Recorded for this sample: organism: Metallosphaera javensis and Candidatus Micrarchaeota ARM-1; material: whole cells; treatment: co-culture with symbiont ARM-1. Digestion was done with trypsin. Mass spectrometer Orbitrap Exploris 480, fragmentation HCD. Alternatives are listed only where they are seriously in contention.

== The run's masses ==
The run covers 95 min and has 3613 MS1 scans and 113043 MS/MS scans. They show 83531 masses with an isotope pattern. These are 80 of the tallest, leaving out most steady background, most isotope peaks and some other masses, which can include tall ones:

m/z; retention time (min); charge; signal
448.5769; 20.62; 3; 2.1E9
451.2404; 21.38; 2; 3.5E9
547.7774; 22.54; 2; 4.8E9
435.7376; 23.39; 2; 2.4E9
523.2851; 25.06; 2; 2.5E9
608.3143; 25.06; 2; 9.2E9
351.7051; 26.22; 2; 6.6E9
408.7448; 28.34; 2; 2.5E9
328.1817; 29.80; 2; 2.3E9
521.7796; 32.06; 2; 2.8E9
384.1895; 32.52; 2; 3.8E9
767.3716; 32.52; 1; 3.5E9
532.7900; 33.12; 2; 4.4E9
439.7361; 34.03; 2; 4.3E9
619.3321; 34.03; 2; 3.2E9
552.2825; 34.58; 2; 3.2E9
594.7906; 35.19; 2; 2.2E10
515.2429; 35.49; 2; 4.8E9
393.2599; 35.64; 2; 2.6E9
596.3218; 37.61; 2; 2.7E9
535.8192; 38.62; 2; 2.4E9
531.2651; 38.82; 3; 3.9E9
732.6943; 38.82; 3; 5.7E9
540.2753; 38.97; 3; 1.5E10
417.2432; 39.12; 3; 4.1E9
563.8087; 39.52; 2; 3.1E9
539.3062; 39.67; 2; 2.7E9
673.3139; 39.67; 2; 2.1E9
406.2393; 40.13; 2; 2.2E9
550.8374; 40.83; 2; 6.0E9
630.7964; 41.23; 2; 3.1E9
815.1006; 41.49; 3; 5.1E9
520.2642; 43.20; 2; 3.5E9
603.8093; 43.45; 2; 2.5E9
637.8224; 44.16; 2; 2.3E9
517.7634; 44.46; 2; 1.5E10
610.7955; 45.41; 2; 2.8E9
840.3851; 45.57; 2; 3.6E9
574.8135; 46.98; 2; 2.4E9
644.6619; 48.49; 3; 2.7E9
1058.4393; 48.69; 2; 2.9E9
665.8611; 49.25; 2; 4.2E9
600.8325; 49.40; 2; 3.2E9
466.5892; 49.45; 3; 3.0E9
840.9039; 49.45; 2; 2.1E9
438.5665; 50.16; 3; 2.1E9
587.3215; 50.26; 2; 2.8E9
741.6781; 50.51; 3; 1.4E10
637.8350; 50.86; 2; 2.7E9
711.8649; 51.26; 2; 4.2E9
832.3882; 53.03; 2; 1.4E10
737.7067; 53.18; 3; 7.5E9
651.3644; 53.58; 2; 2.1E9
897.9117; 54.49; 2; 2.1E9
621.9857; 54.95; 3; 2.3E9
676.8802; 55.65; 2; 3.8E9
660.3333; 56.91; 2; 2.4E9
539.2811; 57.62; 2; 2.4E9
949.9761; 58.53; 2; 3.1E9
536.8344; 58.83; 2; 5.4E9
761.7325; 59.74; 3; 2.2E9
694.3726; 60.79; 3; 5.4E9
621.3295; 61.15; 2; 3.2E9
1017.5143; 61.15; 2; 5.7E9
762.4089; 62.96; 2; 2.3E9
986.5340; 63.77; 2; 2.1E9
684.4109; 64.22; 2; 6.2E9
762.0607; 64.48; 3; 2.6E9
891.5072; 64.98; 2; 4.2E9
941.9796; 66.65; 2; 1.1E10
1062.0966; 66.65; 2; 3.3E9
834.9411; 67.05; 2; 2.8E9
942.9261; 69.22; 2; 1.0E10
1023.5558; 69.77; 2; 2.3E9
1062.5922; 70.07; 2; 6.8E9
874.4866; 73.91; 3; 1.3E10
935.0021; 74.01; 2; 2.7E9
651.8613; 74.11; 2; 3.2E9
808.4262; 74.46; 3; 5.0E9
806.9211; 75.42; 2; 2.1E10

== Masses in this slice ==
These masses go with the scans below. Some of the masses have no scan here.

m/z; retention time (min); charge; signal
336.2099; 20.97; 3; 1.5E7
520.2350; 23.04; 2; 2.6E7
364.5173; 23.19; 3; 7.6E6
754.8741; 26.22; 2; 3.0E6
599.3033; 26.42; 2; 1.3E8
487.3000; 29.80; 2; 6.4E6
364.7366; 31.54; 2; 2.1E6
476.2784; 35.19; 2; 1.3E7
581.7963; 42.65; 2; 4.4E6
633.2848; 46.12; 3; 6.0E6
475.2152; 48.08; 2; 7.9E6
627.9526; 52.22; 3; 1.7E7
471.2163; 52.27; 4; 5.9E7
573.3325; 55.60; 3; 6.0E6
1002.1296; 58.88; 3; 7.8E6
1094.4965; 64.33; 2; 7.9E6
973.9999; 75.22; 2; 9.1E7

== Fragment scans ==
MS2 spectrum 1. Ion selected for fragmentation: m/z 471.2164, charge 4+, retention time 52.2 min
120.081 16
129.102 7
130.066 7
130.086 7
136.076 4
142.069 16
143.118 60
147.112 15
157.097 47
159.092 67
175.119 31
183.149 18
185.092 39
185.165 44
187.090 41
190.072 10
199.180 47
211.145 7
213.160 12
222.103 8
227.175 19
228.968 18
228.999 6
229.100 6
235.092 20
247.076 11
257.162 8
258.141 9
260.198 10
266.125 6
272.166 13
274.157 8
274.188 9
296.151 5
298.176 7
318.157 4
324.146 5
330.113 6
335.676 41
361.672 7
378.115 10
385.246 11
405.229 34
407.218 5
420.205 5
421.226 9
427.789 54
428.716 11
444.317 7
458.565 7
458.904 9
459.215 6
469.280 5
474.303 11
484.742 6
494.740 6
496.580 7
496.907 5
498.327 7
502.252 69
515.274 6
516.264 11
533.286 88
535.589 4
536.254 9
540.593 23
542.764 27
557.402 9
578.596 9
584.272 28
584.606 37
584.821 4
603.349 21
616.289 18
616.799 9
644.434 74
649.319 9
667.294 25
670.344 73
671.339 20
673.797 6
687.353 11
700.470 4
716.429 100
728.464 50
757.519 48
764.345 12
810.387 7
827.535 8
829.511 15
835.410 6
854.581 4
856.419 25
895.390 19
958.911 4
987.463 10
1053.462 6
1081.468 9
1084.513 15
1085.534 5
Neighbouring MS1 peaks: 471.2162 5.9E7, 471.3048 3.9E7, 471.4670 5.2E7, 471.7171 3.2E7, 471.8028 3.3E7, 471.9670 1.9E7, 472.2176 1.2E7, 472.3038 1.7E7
Candidates: {"MMDMK[+14.0157]FPMWHQMVR": "85%"}
Fragment matches: 533.286 (y4); 670.344 (y5); 502.252 (y11^3+); 159.092 (Imm-W); 335.676 (y5^2+); 584.606 (y13^3+ iso1); 405.229 (y3); 175.119 (y1); 584.272 (y13^3+); 542.764 (y8^2+); 856.419 (y6); 540.593 (y12^3+); 235.092 (a2); 895.390 (b7); 616.289 (y9^2+); 120.081 (Imm-F); 1084.513 (y8); 516.264 (y4-NH3); 428.716 (y6^2+); 687.353 (y10^2+); 987.463 (y7); 378.115 (b3); 536.254 (internal-DMK[+14.0157]F); 421.226 (internal-MK[+14.0157]F); 274.188 (y2); 257.162 (y2-NH3); 810.387 (y12^2+); 458.565 (y10^3+); 515.274 (y4-H2O); 420.205 (y6-NH3^2+)

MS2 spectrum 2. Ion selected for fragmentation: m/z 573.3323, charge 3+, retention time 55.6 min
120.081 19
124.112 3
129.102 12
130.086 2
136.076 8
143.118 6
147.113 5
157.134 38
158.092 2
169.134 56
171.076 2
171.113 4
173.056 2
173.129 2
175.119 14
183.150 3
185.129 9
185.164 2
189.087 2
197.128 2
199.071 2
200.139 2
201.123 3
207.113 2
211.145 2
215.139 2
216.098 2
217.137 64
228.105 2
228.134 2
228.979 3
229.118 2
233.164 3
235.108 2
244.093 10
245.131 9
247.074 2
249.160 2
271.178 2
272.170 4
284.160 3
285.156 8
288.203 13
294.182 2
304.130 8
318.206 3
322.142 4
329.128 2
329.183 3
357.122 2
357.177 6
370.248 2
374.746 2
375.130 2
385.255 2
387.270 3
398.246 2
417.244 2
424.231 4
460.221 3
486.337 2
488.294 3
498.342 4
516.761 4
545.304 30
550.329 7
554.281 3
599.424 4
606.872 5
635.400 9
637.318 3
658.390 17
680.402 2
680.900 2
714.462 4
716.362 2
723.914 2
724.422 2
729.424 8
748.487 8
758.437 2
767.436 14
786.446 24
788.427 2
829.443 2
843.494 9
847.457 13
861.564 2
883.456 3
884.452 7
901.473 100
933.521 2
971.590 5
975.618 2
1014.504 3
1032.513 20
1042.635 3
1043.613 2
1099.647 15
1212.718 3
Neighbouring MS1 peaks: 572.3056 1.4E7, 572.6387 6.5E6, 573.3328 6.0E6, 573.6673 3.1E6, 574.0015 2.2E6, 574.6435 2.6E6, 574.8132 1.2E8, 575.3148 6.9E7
Candidates: {"AISSFIGAKEDLVVIR": "99%"}
Fragment matches: 157.134 (a2); 120.081 (Imm-F); 1099.647 (y10); 175.119 (y1); 767.436 (y14^2+); 288.203 (y2); 185.129 (b2); 843.494 (y7); 304.130 (internal-SSF-H2O); 550.329 (y10^2+); 606.872 (y11^2+); 971.590 (y8); 322.142 (internal-SSF); 599.424 (y5); 329.183 (internal-AKE); 1042.635 (y9); 387.270 (y3); 1212.718 (y11); 370.248 (y3-NH3); 680.900 (y12^2+ iso1); 724.422 (y13^2+ iso1); 723.914 (y13^2+); 680.402 (y12^2+); 271.178 (y2-NH3); 158.092 (y1-NH3); 758.437 (y14-H2O^2+); 486.337 (y4)

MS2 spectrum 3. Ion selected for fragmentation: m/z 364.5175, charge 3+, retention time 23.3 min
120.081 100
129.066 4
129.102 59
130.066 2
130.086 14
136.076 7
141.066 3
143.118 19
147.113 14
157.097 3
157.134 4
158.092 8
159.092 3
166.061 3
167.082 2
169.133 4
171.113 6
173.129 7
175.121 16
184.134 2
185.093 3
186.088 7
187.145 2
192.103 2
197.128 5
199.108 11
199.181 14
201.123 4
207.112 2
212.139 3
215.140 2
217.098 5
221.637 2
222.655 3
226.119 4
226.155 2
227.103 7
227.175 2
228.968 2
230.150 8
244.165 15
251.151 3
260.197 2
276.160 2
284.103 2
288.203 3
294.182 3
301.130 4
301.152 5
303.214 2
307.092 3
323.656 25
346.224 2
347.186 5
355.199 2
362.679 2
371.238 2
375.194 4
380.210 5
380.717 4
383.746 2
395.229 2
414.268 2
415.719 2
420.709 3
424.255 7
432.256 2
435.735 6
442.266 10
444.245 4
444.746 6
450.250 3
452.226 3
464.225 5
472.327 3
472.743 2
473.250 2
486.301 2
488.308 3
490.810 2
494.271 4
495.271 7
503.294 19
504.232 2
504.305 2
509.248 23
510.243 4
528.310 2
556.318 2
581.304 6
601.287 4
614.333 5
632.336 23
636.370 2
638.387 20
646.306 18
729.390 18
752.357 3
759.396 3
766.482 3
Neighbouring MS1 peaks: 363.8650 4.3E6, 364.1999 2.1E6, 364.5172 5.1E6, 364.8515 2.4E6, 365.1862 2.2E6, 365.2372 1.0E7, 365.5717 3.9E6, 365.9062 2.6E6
Candidates: {"FNALHGYNR": "99%"}
Fragment matches: 120.081 (Imm-F); 323.656 (y5^2+); 509.248 (y4); 646.306 (y5); 175.121 (y1); 158.092 (y1-NH3); 136.076 (Imm-Y); 464.225 (y8-NH3^2+); 759.396 (y6); 452.226 (y3); 415.719 (y7^2+); 472.743 (y8^2+)

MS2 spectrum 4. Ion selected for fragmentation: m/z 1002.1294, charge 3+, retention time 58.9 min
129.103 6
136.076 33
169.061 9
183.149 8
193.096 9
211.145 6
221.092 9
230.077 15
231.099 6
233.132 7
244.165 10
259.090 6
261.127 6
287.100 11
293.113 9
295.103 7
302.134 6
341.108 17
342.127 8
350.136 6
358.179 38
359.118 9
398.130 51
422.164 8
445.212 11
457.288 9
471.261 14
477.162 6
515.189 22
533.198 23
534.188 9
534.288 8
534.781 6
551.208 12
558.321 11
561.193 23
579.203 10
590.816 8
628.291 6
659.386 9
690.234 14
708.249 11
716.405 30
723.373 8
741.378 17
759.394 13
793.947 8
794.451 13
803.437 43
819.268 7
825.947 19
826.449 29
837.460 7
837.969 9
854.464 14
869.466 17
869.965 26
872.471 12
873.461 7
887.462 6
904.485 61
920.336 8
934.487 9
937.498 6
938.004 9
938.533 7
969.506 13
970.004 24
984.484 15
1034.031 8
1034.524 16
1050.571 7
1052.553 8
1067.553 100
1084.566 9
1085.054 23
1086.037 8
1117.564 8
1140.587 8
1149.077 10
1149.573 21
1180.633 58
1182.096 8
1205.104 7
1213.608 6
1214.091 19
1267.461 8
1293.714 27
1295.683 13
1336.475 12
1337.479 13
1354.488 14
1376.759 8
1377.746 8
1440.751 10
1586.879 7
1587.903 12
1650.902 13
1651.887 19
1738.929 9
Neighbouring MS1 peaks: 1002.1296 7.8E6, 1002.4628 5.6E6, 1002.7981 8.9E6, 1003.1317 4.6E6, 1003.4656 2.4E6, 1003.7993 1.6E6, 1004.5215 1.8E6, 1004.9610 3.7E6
Candidates: not identified

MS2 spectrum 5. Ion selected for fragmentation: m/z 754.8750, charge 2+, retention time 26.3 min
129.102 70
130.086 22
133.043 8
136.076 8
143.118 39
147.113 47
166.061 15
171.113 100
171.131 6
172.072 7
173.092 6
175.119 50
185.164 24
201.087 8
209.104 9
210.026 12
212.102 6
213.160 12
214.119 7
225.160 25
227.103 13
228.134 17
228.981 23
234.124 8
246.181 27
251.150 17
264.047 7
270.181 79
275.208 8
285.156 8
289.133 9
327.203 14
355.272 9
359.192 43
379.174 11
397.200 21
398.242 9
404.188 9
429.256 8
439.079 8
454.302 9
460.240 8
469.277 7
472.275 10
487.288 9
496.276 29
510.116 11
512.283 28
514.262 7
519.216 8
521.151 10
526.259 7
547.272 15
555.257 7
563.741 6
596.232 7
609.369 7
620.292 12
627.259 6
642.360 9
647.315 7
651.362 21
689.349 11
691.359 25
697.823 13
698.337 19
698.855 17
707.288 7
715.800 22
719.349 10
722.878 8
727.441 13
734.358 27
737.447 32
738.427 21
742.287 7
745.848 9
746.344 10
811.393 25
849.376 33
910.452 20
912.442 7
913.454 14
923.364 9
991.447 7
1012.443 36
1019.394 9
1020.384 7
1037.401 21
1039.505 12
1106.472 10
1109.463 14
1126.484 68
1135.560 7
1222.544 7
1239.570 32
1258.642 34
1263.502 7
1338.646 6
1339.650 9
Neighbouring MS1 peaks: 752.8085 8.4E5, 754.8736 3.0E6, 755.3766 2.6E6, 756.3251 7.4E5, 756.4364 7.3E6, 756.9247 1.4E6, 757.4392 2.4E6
Candidates: {"VAVINYDSC[+57.0215]KPDK": "99%"}
Fragment matches: 171.113 (b2); 270.181 (b3); 129.102 (y1-H2O); 1126.484 (y9); 147.113 (y1); 359.192 (y3); 143.118 (a2); 1012.443 (y8); 849.376 (y7); 1239.570 (y10); 734.358 (y6); 130.086 (y1-NH3); 1109.463 (y9-NH3); 327.203 (internal-VIN); 620.292 (y10^2+); 398.242 (internal-AVIN); 642.360 (b6-H2O); 1339.650 (y11 iso1); 487.288 (y4); 133.043 (Imm-C(cam)); 136.076 (Imm-Y); 1222.544 (y10-NH3); 647.315 (y5); 469.277 (y4-H2O); 563.741 (y9^2+); 1338.646 (y11)

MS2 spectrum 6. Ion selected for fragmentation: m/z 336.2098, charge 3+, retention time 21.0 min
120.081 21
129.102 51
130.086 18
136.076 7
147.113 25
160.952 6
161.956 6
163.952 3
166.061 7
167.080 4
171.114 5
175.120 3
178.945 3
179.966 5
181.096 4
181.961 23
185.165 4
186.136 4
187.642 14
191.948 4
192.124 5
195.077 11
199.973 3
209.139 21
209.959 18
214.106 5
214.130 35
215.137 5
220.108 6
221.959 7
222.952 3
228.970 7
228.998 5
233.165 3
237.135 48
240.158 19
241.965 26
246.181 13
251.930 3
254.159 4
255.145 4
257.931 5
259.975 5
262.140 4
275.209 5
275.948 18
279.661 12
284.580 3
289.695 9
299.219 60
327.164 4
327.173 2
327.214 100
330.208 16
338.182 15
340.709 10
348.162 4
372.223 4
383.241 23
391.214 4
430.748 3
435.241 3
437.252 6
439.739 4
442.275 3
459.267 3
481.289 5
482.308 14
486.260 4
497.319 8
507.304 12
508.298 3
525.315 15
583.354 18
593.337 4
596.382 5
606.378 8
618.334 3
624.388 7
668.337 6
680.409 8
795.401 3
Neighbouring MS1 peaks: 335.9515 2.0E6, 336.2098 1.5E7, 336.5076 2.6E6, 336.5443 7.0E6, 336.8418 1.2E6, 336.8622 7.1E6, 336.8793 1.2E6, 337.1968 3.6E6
Candidates: {"RGIPTVHVK": "80%", "RGLPTVHVK": "15%"}
Fragment matches, assuming the first: 327.214 (b3); 299.219 (a3); 129.102 (y1-H2O); 237.135 (internal-VH); 214.130 (b2); 147.113 (y1); 383.241 (y3); 209.139 (internal-VH-CO); 583.354 (y5); 130.086 (y1-NH3); 330.208 (parent-H2O^3+); 338.182 (internal-TVH); 525.315 (b5); 482.308 (y4); 246.181 (y2); 507.304 (b5-H2O); 340.709 (y6^2+); 606.378 (b6-H2O); 497.319 (a5); 680.409 (y6); 624.388 (b6); 437.252 (internal-TVHV); 171.114 (internal-GI); 192.124 (y3^2+); 186.136 (a2); 254.159 (b5-H2O^2+); 372.223 (b7-H2O^2+)

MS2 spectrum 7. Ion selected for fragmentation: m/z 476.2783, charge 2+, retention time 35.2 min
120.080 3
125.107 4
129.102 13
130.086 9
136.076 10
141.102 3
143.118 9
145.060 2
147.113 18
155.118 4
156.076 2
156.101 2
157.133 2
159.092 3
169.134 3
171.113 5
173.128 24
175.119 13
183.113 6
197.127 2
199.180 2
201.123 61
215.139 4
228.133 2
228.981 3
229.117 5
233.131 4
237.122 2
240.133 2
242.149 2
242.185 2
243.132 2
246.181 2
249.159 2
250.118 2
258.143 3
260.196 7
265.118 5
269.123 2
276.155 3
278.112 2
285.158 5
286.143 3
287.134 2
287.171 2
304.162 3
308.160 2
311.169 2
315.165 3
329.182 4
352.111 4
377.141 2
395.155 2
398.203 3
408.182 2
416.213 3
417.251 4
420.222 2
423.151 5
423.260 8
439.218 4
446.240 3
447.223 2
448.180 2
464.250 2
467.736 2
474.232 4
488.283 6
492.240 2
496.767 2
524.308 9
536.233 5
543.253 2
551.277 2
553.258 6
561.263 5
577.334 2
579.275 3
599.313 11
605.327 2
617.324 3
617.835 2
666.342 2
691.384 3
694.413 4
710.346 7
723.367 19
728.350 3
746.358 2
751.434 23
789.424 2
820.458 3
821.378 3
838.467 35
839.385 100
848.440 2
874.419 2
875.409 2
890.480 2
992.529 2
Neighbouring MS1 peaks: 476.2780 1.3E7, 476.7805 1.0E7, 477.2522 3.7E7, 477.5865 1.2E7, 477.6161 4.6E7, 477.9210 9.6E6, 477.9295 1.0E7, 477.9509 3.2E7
Candidates: {"LSGGITYLK": "99%"}
Fragment matches: 201.123 (b2); 838.467 (y8); 173.128 (a2); 751.434 (y7); 147.113 (y1); 129.102 (y1-H2O); 136.076 (Imm-Y); 524.308 (y4); 130.086 (y1-NH3); 423.260 (y3); 260.196 (y2); 183.113 (b2-H2O); 329.182 (internal-GGIT); 694.413 (y6); 820.458 (y8-H2O); 258.143 (b3); 315.165 (b4); 240.133 (b3-H2O); 287.171 (a4); 228.133 (internal-GGI); 242.185 (y2-H2O)

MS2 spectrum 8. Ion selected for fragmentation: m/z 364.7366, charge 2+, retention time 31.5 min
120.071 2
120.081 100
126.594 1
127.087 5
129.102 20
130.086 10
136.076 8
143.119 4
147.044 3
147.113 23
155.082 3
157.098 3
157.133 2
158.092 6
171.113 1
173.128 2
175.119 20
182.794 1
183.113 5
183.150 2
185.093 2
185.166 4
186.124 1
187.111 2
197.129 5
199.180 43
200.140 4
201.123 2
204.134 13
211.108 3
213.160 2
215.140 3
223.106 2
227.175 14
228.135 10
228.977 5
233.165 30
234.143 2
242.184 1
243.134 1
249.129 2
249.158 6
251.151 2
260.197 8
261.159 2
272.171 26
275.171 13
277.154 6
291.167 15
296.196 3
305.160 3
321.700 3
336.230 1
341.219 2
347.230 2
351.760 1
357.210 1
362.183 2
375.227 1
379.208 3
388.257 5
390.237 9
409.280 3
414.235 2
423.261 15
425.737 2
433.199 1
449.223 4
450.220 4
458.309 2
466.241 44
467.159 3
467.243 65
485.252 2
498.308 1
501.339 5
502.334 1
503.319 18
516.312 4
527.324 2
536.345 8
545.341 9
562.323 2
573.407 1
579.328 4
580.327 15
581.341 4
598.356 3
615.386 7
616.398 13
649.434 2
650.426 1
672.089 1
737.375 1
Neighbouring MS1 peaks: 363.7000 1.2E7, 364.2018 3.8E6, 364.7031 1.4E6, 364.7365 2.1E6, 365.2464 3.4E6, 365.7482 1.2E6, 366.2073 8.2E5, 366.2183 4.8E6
Candidates: {"LNLIAGK": "90%"}
Fragment matches: 147.113 (y1); 129.102 (y1-H2O); 204.134 (y2); 275.171 (y3); 130.086 (y1-NH3); 228.135 (b2); 615.386 (y6); 501.339 (y5); 388.257 (y4); 200.140 (a2); 211.108 (b2-NH3); 598.356 (y6-NH3); 341.219 (b3); 187.111 (y2-NH3); 186.124 (y2-H2O)

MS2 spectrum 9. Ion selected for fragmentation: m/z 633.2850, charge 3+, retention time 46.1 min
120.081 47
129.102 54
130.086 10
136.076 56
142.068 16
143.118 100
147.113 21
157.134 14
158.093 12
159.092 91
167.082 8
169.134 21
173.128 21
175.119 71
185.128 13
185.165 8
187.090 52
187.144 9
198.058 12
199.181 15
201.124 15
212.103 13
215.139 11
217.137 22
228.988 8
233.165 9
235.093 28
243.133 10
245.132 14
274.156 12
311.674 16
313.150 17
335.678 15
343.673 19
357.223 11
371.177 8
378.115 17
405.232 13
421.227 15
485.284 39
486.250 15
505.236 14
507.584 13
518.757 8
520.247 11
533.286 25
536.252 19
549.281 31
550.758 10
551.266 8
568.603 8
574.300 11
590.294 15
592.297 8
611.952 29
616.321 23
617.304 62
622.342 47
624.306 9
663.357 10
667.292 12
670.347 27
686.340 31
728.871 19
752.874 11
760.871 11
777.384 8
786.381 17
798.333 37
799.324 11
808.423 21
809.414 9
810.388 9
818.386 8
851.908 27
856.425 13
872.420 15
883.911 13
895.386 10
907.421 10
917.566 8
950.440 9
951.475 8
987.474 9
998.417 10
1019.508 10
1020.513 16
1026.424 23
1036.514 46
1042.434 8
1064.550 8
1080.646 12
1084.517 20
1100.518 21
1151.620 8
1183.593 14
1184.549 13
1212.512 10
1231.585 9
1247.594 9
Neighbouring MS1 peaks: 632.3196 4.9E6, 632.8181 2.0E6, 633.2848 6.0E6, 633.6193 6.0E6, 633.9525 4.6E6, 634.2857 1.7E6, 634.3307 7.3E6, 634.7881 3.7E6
Candidates: {"MMDMK[+14.0157]FPMWHQM[+15.9949]VR": "40%", "MMDMK[+14.0157]FPM[+15.9949]WHQMVR": "30%", "MMDMK[+14.0157]FPMW[+15.9949]HQMVR": "10%", "MMDMK[+14.0157]FPMWH[+15.9949]QMVR": "5%"}
Fragment matches, assuming the first: 159.092 (Imm-W); 175.119 (y1); 120.081 (Imm-F); 622.342 (y5-CH4SO); 1036.514 (y8-CH4SO); 485.284 (y4-CH4SO); 798.333 (b6); 686.340 (y5); 549.281 (y4); 611.952 (parent-CH4SO^3+); 235.093 (a2); 851.908 (y13-CH4SO^2+); 1026.424 (b8); 808.423 (y6-CH4SO); 1100.518 (y8); 728.871 (y11-CH4SO^2+); 536.252 (internal-DMK[+14.0157]F); 343.673 (y5^2+); 378.115 (b3); 786.381 (y12-CH4SO^2+); 311.674 (y5-CH4SO^2+); 872.420 (y6); 421.227 (y3); 883.911 (y13^2+); 507.584 (y11^3+); 158.093 (y1-NH3); 760.871 (y11^2+); 357.223 (y3-CH4SO); 895.386 (b7); 550.758 (y8^2+); 1212.512 (b9); 1247.594 (y9); 624.306 (y9^2+); 818.386 (y12^2+); 518.757 (y8-CH4SO^2+); 592.297 (y9-CH4SO^2+)

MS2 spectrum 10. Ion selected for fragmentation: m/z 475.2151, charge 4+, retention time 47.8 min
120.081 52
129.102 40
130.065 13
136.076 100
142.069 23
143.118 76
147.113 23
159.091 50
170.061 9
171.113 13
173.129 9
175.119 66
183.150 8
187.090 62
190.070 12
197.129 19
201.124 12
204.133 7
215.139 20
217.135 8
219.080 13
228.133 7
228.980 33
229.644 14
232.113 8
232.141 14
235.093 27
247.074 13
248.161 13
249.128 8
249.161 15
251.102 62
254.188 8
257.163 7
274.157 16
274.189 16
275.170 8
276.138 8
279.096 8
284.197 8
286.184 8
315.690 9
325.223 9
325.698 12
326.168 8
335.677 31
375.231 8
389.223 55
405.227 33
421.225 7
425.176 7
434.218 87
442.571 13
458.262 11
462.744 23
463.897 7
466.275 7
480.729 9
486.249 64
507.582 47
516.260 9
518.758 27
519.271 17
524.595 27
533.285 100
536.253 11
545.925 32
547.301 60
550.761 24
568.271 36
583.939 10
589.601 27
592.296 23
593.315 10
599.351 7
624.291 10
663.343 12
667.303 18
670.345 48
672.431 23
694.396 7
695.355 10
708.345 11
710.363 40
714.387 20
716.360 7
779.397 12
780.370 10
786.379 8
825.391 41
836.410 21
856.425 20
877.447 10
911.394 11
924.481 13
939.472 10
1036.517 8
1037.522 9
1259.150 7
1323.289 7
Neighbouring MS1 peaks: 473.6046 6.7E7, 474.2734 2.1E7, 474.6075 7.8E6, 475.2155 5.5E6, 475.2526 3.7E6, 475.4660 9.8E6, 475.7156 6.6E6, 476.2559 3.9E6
Relative to scan 1, the neutral mass is about 15.99 Da heavier. Shared peaks include scan 1's y1, y2, y3, y4, y5, y5^2+ and y6. Moved by the same mass, divided by the ion's charge: scan 1's y8^2+ to 550.761, y9^2+ to 624.291, y10^2+ to 695.355, y10^3+ to 463.897, y11^3+ to 507.582.
Candidates: {"MMDMK[+14.0157]FPM[+15.9949]WHQMVR": "65%", "MMD[+14.0157]MKFPM[+15.9949]WHQMVR": "20%"}
Fragment matches, assuming the first: 533.285 (y4); 175.119 (y1); 120.081 (Imm-F); 159.091 (Imm-W); 670.345 (y5); 507.582 (y11^3+); 405.227 (y3); 545.925 (y12^3+); 335.677 (y5^2+); 235.093 (a2); 589.601 (y13^3+); 518.758 (y8-CH4SO^2+); 550.761 (y8^2+); 592.296 (y9-CH4SO^2+); 856.425 (y6); 274.189 (y2); 536.253 (internal-DMK[+14.0157]F); 695.355 (y10^2+); 624.291 (y9^2+); 516.260 (y4-NH3); 1037.522 (y8-CH4SO iso1); 1036.517 (y8-CH4SO); 421.225 (internal-MK[+14.0157]F); 463.897 (y10^3+); 257.163 (y2-NH3)

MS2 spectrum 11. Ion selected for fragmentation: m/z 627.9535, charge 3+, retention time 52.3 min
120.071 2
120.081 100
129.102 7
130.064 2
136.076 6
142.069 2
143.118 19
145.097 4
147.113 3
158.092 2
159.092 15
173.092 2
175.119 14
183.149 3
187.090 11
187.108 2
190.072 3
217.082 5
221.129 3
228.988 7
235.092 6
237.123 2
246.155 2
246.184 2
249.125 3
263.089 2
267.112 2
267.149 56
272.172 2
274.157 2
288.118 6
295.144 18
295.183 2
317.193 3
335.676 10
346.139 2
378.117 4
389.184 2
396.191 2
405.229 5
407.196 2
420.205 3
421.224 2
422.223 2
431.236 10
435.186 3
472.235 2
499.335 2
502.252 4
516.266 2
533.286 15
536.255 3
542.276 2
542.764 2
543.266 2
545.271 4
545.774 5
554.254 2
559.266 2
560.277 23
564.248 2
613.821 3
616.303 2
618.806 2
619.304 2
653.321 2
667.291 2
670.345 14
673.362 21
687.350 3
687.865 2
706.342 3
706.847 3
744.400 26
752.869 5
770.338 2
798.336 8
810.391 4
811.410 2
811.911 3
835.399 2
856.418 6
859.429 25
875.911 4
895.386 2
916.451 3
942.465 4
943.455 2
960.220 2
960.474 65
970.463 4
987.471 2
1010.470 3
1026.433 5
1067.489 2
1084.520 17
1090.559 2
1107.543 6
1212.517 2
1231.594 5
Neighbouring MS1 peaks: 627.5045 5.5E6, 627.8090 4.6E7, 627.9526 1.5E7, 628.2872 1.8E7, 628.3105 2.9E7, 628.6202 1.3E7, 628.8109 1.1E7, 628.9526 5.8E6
Same neutral mass as scan 1, in a different charge state and at about the same time. Recurring here: that scan's y6, y7, y8, y8^2+, y9^2+, y10^2+, y11^3+ and y12^2+.
Candidates: {"MMDMK[+14.0157]FPMWHQMVR": "90%"}
Fragment matches: 120.081 (Imm-F); 267.149 (y4^2+); 1084.520 (y8); 159.092 (Imm-W); 533.286 (y4); 175.119 (y1); 670.345 (y5); 335.676 (y5^2+); 798.336 (b6); 235.092 (a2); 856.418 (y6); 752.869 (y11^2+); 1231.594 (y9); 1026.433 (b8); 405.229 (y3); 378.117 (b3); 875.911 (y13^2+); 502.252 (y11^3+); 810.391 (y12^2+); 536.255 (internal-DMK[+14.0157]F); 687.350 (y10^2+); 420.205 (y6-NH3^2+); 895.386 (b7); 543.266 (y8^2+ iso1); 274.157 (internal-MK[+14.0157]); 158.092 (y1-NH3); 987.471 (y7); 770.338 (a6); 516.266 (y4-NH3); 263.089 (b2); 653.321 (y5-NH3); 1212.517 (b9); 542.764 (y8^2+); 616.303 (y9^2+); 421.224 (internal-MK[+14.0157]F); 389.184 (internal-DMK[+14.0157]); 1067.489 (y8-NH3)

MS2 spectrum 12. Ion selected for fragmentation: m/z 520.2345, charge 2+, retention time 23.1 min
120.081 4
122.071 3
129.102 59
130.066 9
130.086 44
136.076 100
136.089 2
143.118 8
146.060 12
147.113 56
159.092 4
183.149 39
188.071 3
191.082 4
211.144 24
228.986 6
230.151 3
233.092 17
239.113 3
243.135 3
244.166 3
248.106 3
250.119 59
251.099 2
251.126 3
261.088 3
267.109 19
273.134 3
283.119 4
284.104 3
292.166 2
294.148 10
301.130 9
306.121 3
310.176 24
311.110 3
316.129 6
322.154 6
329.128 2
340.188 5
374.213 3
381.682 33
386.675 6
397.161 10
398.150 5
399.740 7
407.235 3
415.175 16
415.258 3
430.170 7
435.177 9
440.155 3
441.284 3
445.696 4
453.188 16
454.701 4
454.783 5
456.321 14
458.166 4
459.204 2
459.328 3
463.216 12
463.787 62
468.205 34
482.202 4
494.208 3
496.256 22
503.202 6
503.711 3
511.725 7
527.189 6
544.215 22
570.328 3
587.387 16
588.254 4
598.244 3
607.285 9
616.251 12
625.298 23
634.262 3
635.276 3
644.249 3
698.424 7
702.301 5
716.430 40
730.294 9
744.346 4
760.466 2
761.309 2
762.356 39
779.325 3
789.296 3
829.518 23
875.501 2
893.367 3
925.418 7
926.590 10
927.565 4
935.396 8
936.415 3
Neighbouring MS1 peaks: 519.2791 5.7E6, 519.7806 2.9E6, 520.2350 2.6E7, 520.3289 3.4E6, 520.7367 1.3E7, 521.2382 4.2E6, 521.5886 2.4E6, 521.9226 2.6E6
Candidates: {"NYHEWYK": "99%"}
Fragment matches: 136.076 (Imm-Y); 250.119 (a2); 129.102 (y1-H2O); 147.113 (y1); 130.086 (y1-NH3); 762.356 (y5); 381.682 (y5^2+); 310.176 (y2); 625.298 (y4); 496.256 (y3); 544.215 (b4); 267.109 (internal-HE); 415.175 (b3); 453.188 (internal-HEW); 463.216 (y6^2+); 616.251 (internal-YHEW); 397.161 (b3-H2O); 607.285 (y4-H2O); 435.177 (internal-HEW-H2O); 730.294 (b5); 301.130 (internal-YH); 430.170 (internal-YHE); 925.418 (y6); 511.725 (parent-NH3^2+); 527.189 (b4-NH3); 316.129 (internal-EW); 398.150 (b3-NH3); 702.301 (a5); 454.701 (y6-NH3^2+); 744.346 (y5-H2O); 159.092 (Imm-W); 239.113 (internal-HE-CO); 261.088 (b2-NH3); 273.134 (internal-YH-CO); 292.166 (y2-H2O)

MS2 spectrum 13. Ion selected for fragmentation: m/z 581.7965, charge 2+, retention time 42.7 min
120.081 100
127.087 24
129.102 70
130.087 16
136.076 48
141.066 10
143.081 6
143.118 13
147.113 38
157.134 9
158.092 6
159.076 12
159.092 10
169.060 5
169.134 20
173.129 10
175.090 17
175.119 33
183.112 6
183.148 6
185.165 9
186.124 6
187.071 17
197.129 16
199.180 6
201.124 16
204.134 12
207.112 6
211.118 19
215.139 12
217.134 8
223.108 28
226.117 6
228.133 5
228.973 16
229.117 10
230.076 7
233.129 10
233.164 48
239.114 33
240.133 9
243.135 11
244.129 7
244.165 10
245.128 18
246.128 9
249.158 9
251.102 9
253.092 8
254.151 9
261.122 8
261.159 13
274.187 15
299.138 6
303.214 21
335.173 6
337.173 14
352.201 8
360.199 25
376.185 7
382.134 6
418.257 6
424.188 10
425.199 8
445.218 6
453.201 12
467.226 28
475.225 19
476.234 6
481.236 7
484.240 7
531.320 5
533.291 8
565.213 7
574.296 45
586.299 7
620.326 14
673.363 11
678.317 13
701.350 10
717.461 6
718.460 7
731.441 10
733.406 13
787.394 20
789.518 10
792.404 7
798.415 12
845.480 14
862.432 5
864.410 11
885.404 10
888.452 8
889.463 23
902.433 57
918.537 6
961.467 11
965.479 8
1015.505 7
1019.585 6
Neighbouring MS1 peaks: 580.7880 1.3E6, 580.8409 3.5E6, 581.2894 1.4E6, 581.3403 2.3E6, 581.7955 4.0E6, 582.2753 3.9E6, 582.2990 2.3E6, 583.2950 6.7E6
Candidates: {"FLDNVVDANR": "99%"}
Fragment matches: 120.081 (Imm-F); 902.433 (y8); 233.164 (a2); 574.296 (y5); 175.119 (y1); 360.199 (y3); 787.394 (y7); 475.225 (y4); 261.159 (b2); 673.363 (y6); 885.404 (y8-NH3); 376.185 (b3); 1015.505 (y9); 158.092 (y1-NH3)

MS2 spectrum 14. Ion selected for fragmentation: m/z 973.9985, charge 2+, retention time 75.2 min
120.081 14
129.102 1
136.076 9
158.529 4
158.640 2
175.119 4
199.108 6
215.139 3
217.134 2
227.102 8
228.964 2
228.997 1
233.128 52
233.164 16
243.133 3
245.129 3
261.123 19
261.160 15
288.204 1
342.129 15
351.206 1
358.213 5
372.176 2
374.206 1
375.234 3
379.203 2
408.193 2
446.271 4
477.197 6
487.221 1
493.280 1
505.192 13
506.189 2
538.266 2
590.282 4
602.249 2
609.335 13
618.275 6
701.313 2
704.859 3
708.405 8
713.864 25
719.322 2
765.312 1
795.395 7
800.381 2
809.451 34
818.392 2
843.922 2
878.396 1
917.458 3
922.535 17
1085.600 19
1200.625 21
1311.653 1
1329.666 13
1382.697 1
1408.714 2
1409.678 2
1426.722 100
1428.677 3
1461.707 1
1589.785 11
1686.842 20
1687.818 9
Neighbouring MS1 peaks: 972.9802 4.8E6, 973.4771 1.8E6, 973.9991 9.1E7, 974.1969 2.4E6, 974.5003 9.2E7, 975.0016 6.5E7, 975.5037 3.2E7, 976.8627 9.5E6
Candidates: {"LFPYPEDYITVYASLR": "99%"}
Fragment matches: 1426.722 (y12); 233.128 (internal-PY-CO); 809.451 (y7); 713.864 (y12^2+); 1200.625 (y10); 1686.842 (y14); 1085.600 (y9); 261.123 (internal-PY); 922.535 (y8); 233.164 (a2); 342.129 (internal-PED); 261.160 (b2); 120.081 (Imm-F); 505.192 (internal-YPED); 1329.666 (y11); 609.335 (y5); 1589.785 (y13); 136.076 (Imm-Y); 708.405 (y6); 227.102 (internal-PE); 795.395 (y13^2+); 199.108 (internal-PE-CO); 618.275 (internal-PEDYI); 358.213 (b3); 446.271 (y4); 175.119 (y1); 245.129 (internal-FP); 704.859 (y12-H2O^2+); 375.234 (y3); 917.458 (y15^2+); 215.139 (internal-IT); 1408.714 (y12-H2O); 602.249 (internal-PYPED); 217.134 (internal-FP-CO); 719.322 (internal-PEDYIT); 843.922 (y14^2+); 408.193 (internal-FPY); 487.221 (internal-PYPE); 1311.653 (y11-H2O); 765.312 (internal-PYPEDY); 288.204 (y2)

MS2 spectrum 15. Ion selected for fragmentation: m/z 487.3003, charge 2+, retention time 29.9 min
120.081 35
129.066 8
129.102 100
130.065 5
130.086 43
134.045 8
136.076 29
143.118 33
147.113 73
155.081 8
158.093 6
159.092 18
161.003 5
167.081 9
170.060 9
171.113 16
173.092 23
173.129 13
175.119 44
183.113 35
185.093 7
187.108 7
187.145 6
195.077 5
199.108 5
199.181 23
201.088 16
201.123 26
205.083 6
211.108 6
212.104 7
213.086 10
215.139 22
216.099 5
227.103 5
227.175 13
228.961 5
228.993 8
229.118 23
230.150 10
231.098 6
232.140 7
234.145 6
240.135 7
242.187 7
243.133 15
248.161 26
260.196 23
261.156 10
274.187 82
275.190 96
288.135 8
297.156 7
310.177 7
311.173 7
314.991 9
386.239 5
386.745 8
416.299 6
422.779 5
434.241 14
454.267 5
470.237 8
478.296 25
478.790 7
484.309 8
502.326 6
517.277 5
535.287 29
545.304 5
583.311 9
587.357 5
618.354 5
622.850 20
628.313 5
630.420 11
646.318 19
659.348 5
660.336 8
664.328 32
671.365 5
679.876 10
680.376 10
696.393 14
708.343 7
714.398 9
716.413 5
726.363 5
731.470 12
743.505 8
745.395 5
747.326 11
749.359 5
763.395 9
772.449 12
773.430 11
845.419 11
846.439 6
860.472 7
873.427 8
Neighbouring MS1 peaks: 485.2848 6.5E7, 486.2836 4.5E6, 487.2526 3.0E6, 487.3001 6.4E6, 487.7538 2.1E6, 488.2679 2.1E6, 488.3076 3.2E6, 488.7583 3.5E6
Candidates: {"KETIEIIK": "85%"}
Fragment matches: 129.102 (y1-H2O); 147.113 (y1); 130.086 (y1-NH3); 478.296 (parent-H2O^2+); 260.196 (y2); 696.393 (b6-H2O); 230.150 (a2); 583.311 (b5-H2O); 714.398 (b6); 484.309 (y4-H2O); 478.790 (parent-NH3^2+); 242.187 (y2-H2O); 240.135 (b2-H2O); 502.326 (y4); 454.267 (b4-H2O)

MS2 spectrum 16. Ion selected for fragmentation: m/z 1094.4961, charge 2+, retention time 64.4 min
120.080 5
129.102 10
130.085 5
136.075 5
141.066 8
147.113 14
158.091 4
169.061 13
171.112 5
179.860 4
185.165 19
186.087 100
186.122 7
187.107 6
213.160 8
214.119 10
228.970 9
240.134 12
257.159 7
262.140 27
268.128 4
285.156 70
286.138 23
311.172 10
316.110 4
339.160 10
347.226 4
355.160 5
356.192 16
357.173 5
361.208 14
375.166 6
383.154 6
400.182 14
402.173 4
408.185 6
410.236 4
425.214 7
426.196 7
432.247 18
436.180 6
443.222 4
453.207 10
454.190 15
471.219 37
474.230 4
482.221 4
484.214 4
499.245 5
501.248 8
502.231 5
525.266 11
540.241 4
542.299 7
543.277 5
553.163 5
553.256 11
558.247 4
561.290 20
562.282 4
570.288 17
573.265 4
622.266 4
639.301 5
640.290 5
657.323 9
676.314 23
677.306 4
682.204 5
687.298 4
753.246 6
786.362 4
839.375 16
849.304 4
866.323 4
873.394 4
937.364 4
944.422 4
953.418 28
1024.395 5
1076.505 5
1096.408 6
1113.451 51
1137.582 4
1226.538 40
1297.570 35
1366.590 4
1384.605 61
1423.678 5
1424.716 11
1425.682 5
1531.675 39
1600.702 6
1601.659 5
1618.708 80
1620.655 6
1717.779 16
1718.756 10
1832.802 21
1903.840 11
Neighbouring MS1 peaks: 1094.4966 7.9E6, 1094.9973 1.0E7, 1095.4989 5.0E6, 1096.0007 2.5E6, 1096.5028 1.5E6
Candidates: {"ANVADVSFSALC[+57.0215]NYDEAVDK": "99%"}
Fragment matches: 186.087 (b2); 1618.708 (y14); 285.156 (b3); 1384.605 (y12); 1113.451 (y9); 1226.538 (y10); 1531.675 (y13); 471.219 (b5); 1297.570 (y11); 953.418 (y8); 262.140 (y2); 676.314 (y6); 286.138 (internal-VAD); 1832.802 (y16); 561.290 (y5); 432.247 (y4); 570.288 (b6); 839.375 (y7); 356.192 (b4); 1717.779 (y15); 454.190 (b5-NH3); 400.182 (internal-NVAD); 361.208 (y3); 147.113 (y1); 169.061 (b2-NH3); 1903.840 (y17); 553.256 (b6-NH3); 214.119 (internal-NV); 129.102 (y1-H2O); 453.207 (b5-H2O); 657.323 (b7); 257.159 (a3); 186.122 (internal-NV-CO); 187.107 (internal-VS); 1600.702 (y14-H2O); 120.080 (Imm-F); 136.075 (Imm-Y); 543.277 (y5-H2O); 130.085 (y1-NH3); 640.290 (b7-NH3); 171.112 (internal-VA); 268.128 (b3-NH3); 158.091 (a2); 1366.590 (y12-H2O); 443.222 (a5)

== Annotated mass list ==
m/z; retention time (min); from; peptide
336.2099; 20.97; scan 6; RGIPTVHVK (I or L uncertain)
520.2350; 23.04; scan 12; NYHEWYK
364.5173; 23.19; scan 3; FNALHGYNR
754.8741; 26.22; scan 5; VAVINYDSC[+57.0215]KPDK
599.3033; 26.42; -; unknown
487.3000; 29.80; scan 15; KETIEIIK
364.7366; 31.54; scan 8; LNLIAGK
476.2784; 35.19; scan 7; LSGGITYLK
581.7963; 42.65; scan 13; FLDNVVDANR
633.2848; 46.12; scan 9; MMDMK[+14.0157]FPMWHQM[+15.9949]VR (site uncertain)
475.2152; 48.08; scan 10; MMDMK[+14.0157]FPM[+15.9949]WHQMVR (site uncertain)
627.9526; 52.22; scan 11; MMDMK[+14.0157]FPMWHQMVR
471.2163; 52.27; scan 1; MMDMK[+14.0157]FPMWHQMVR
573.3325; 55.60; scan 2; AISSFIGAKEDLVVIR
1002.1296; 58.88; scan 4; unknown
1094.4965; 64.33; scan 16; ANVADVSFSALC[+57.0215]NYDEAVDK
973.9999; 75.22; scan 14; LFPYPEDYITVYASLR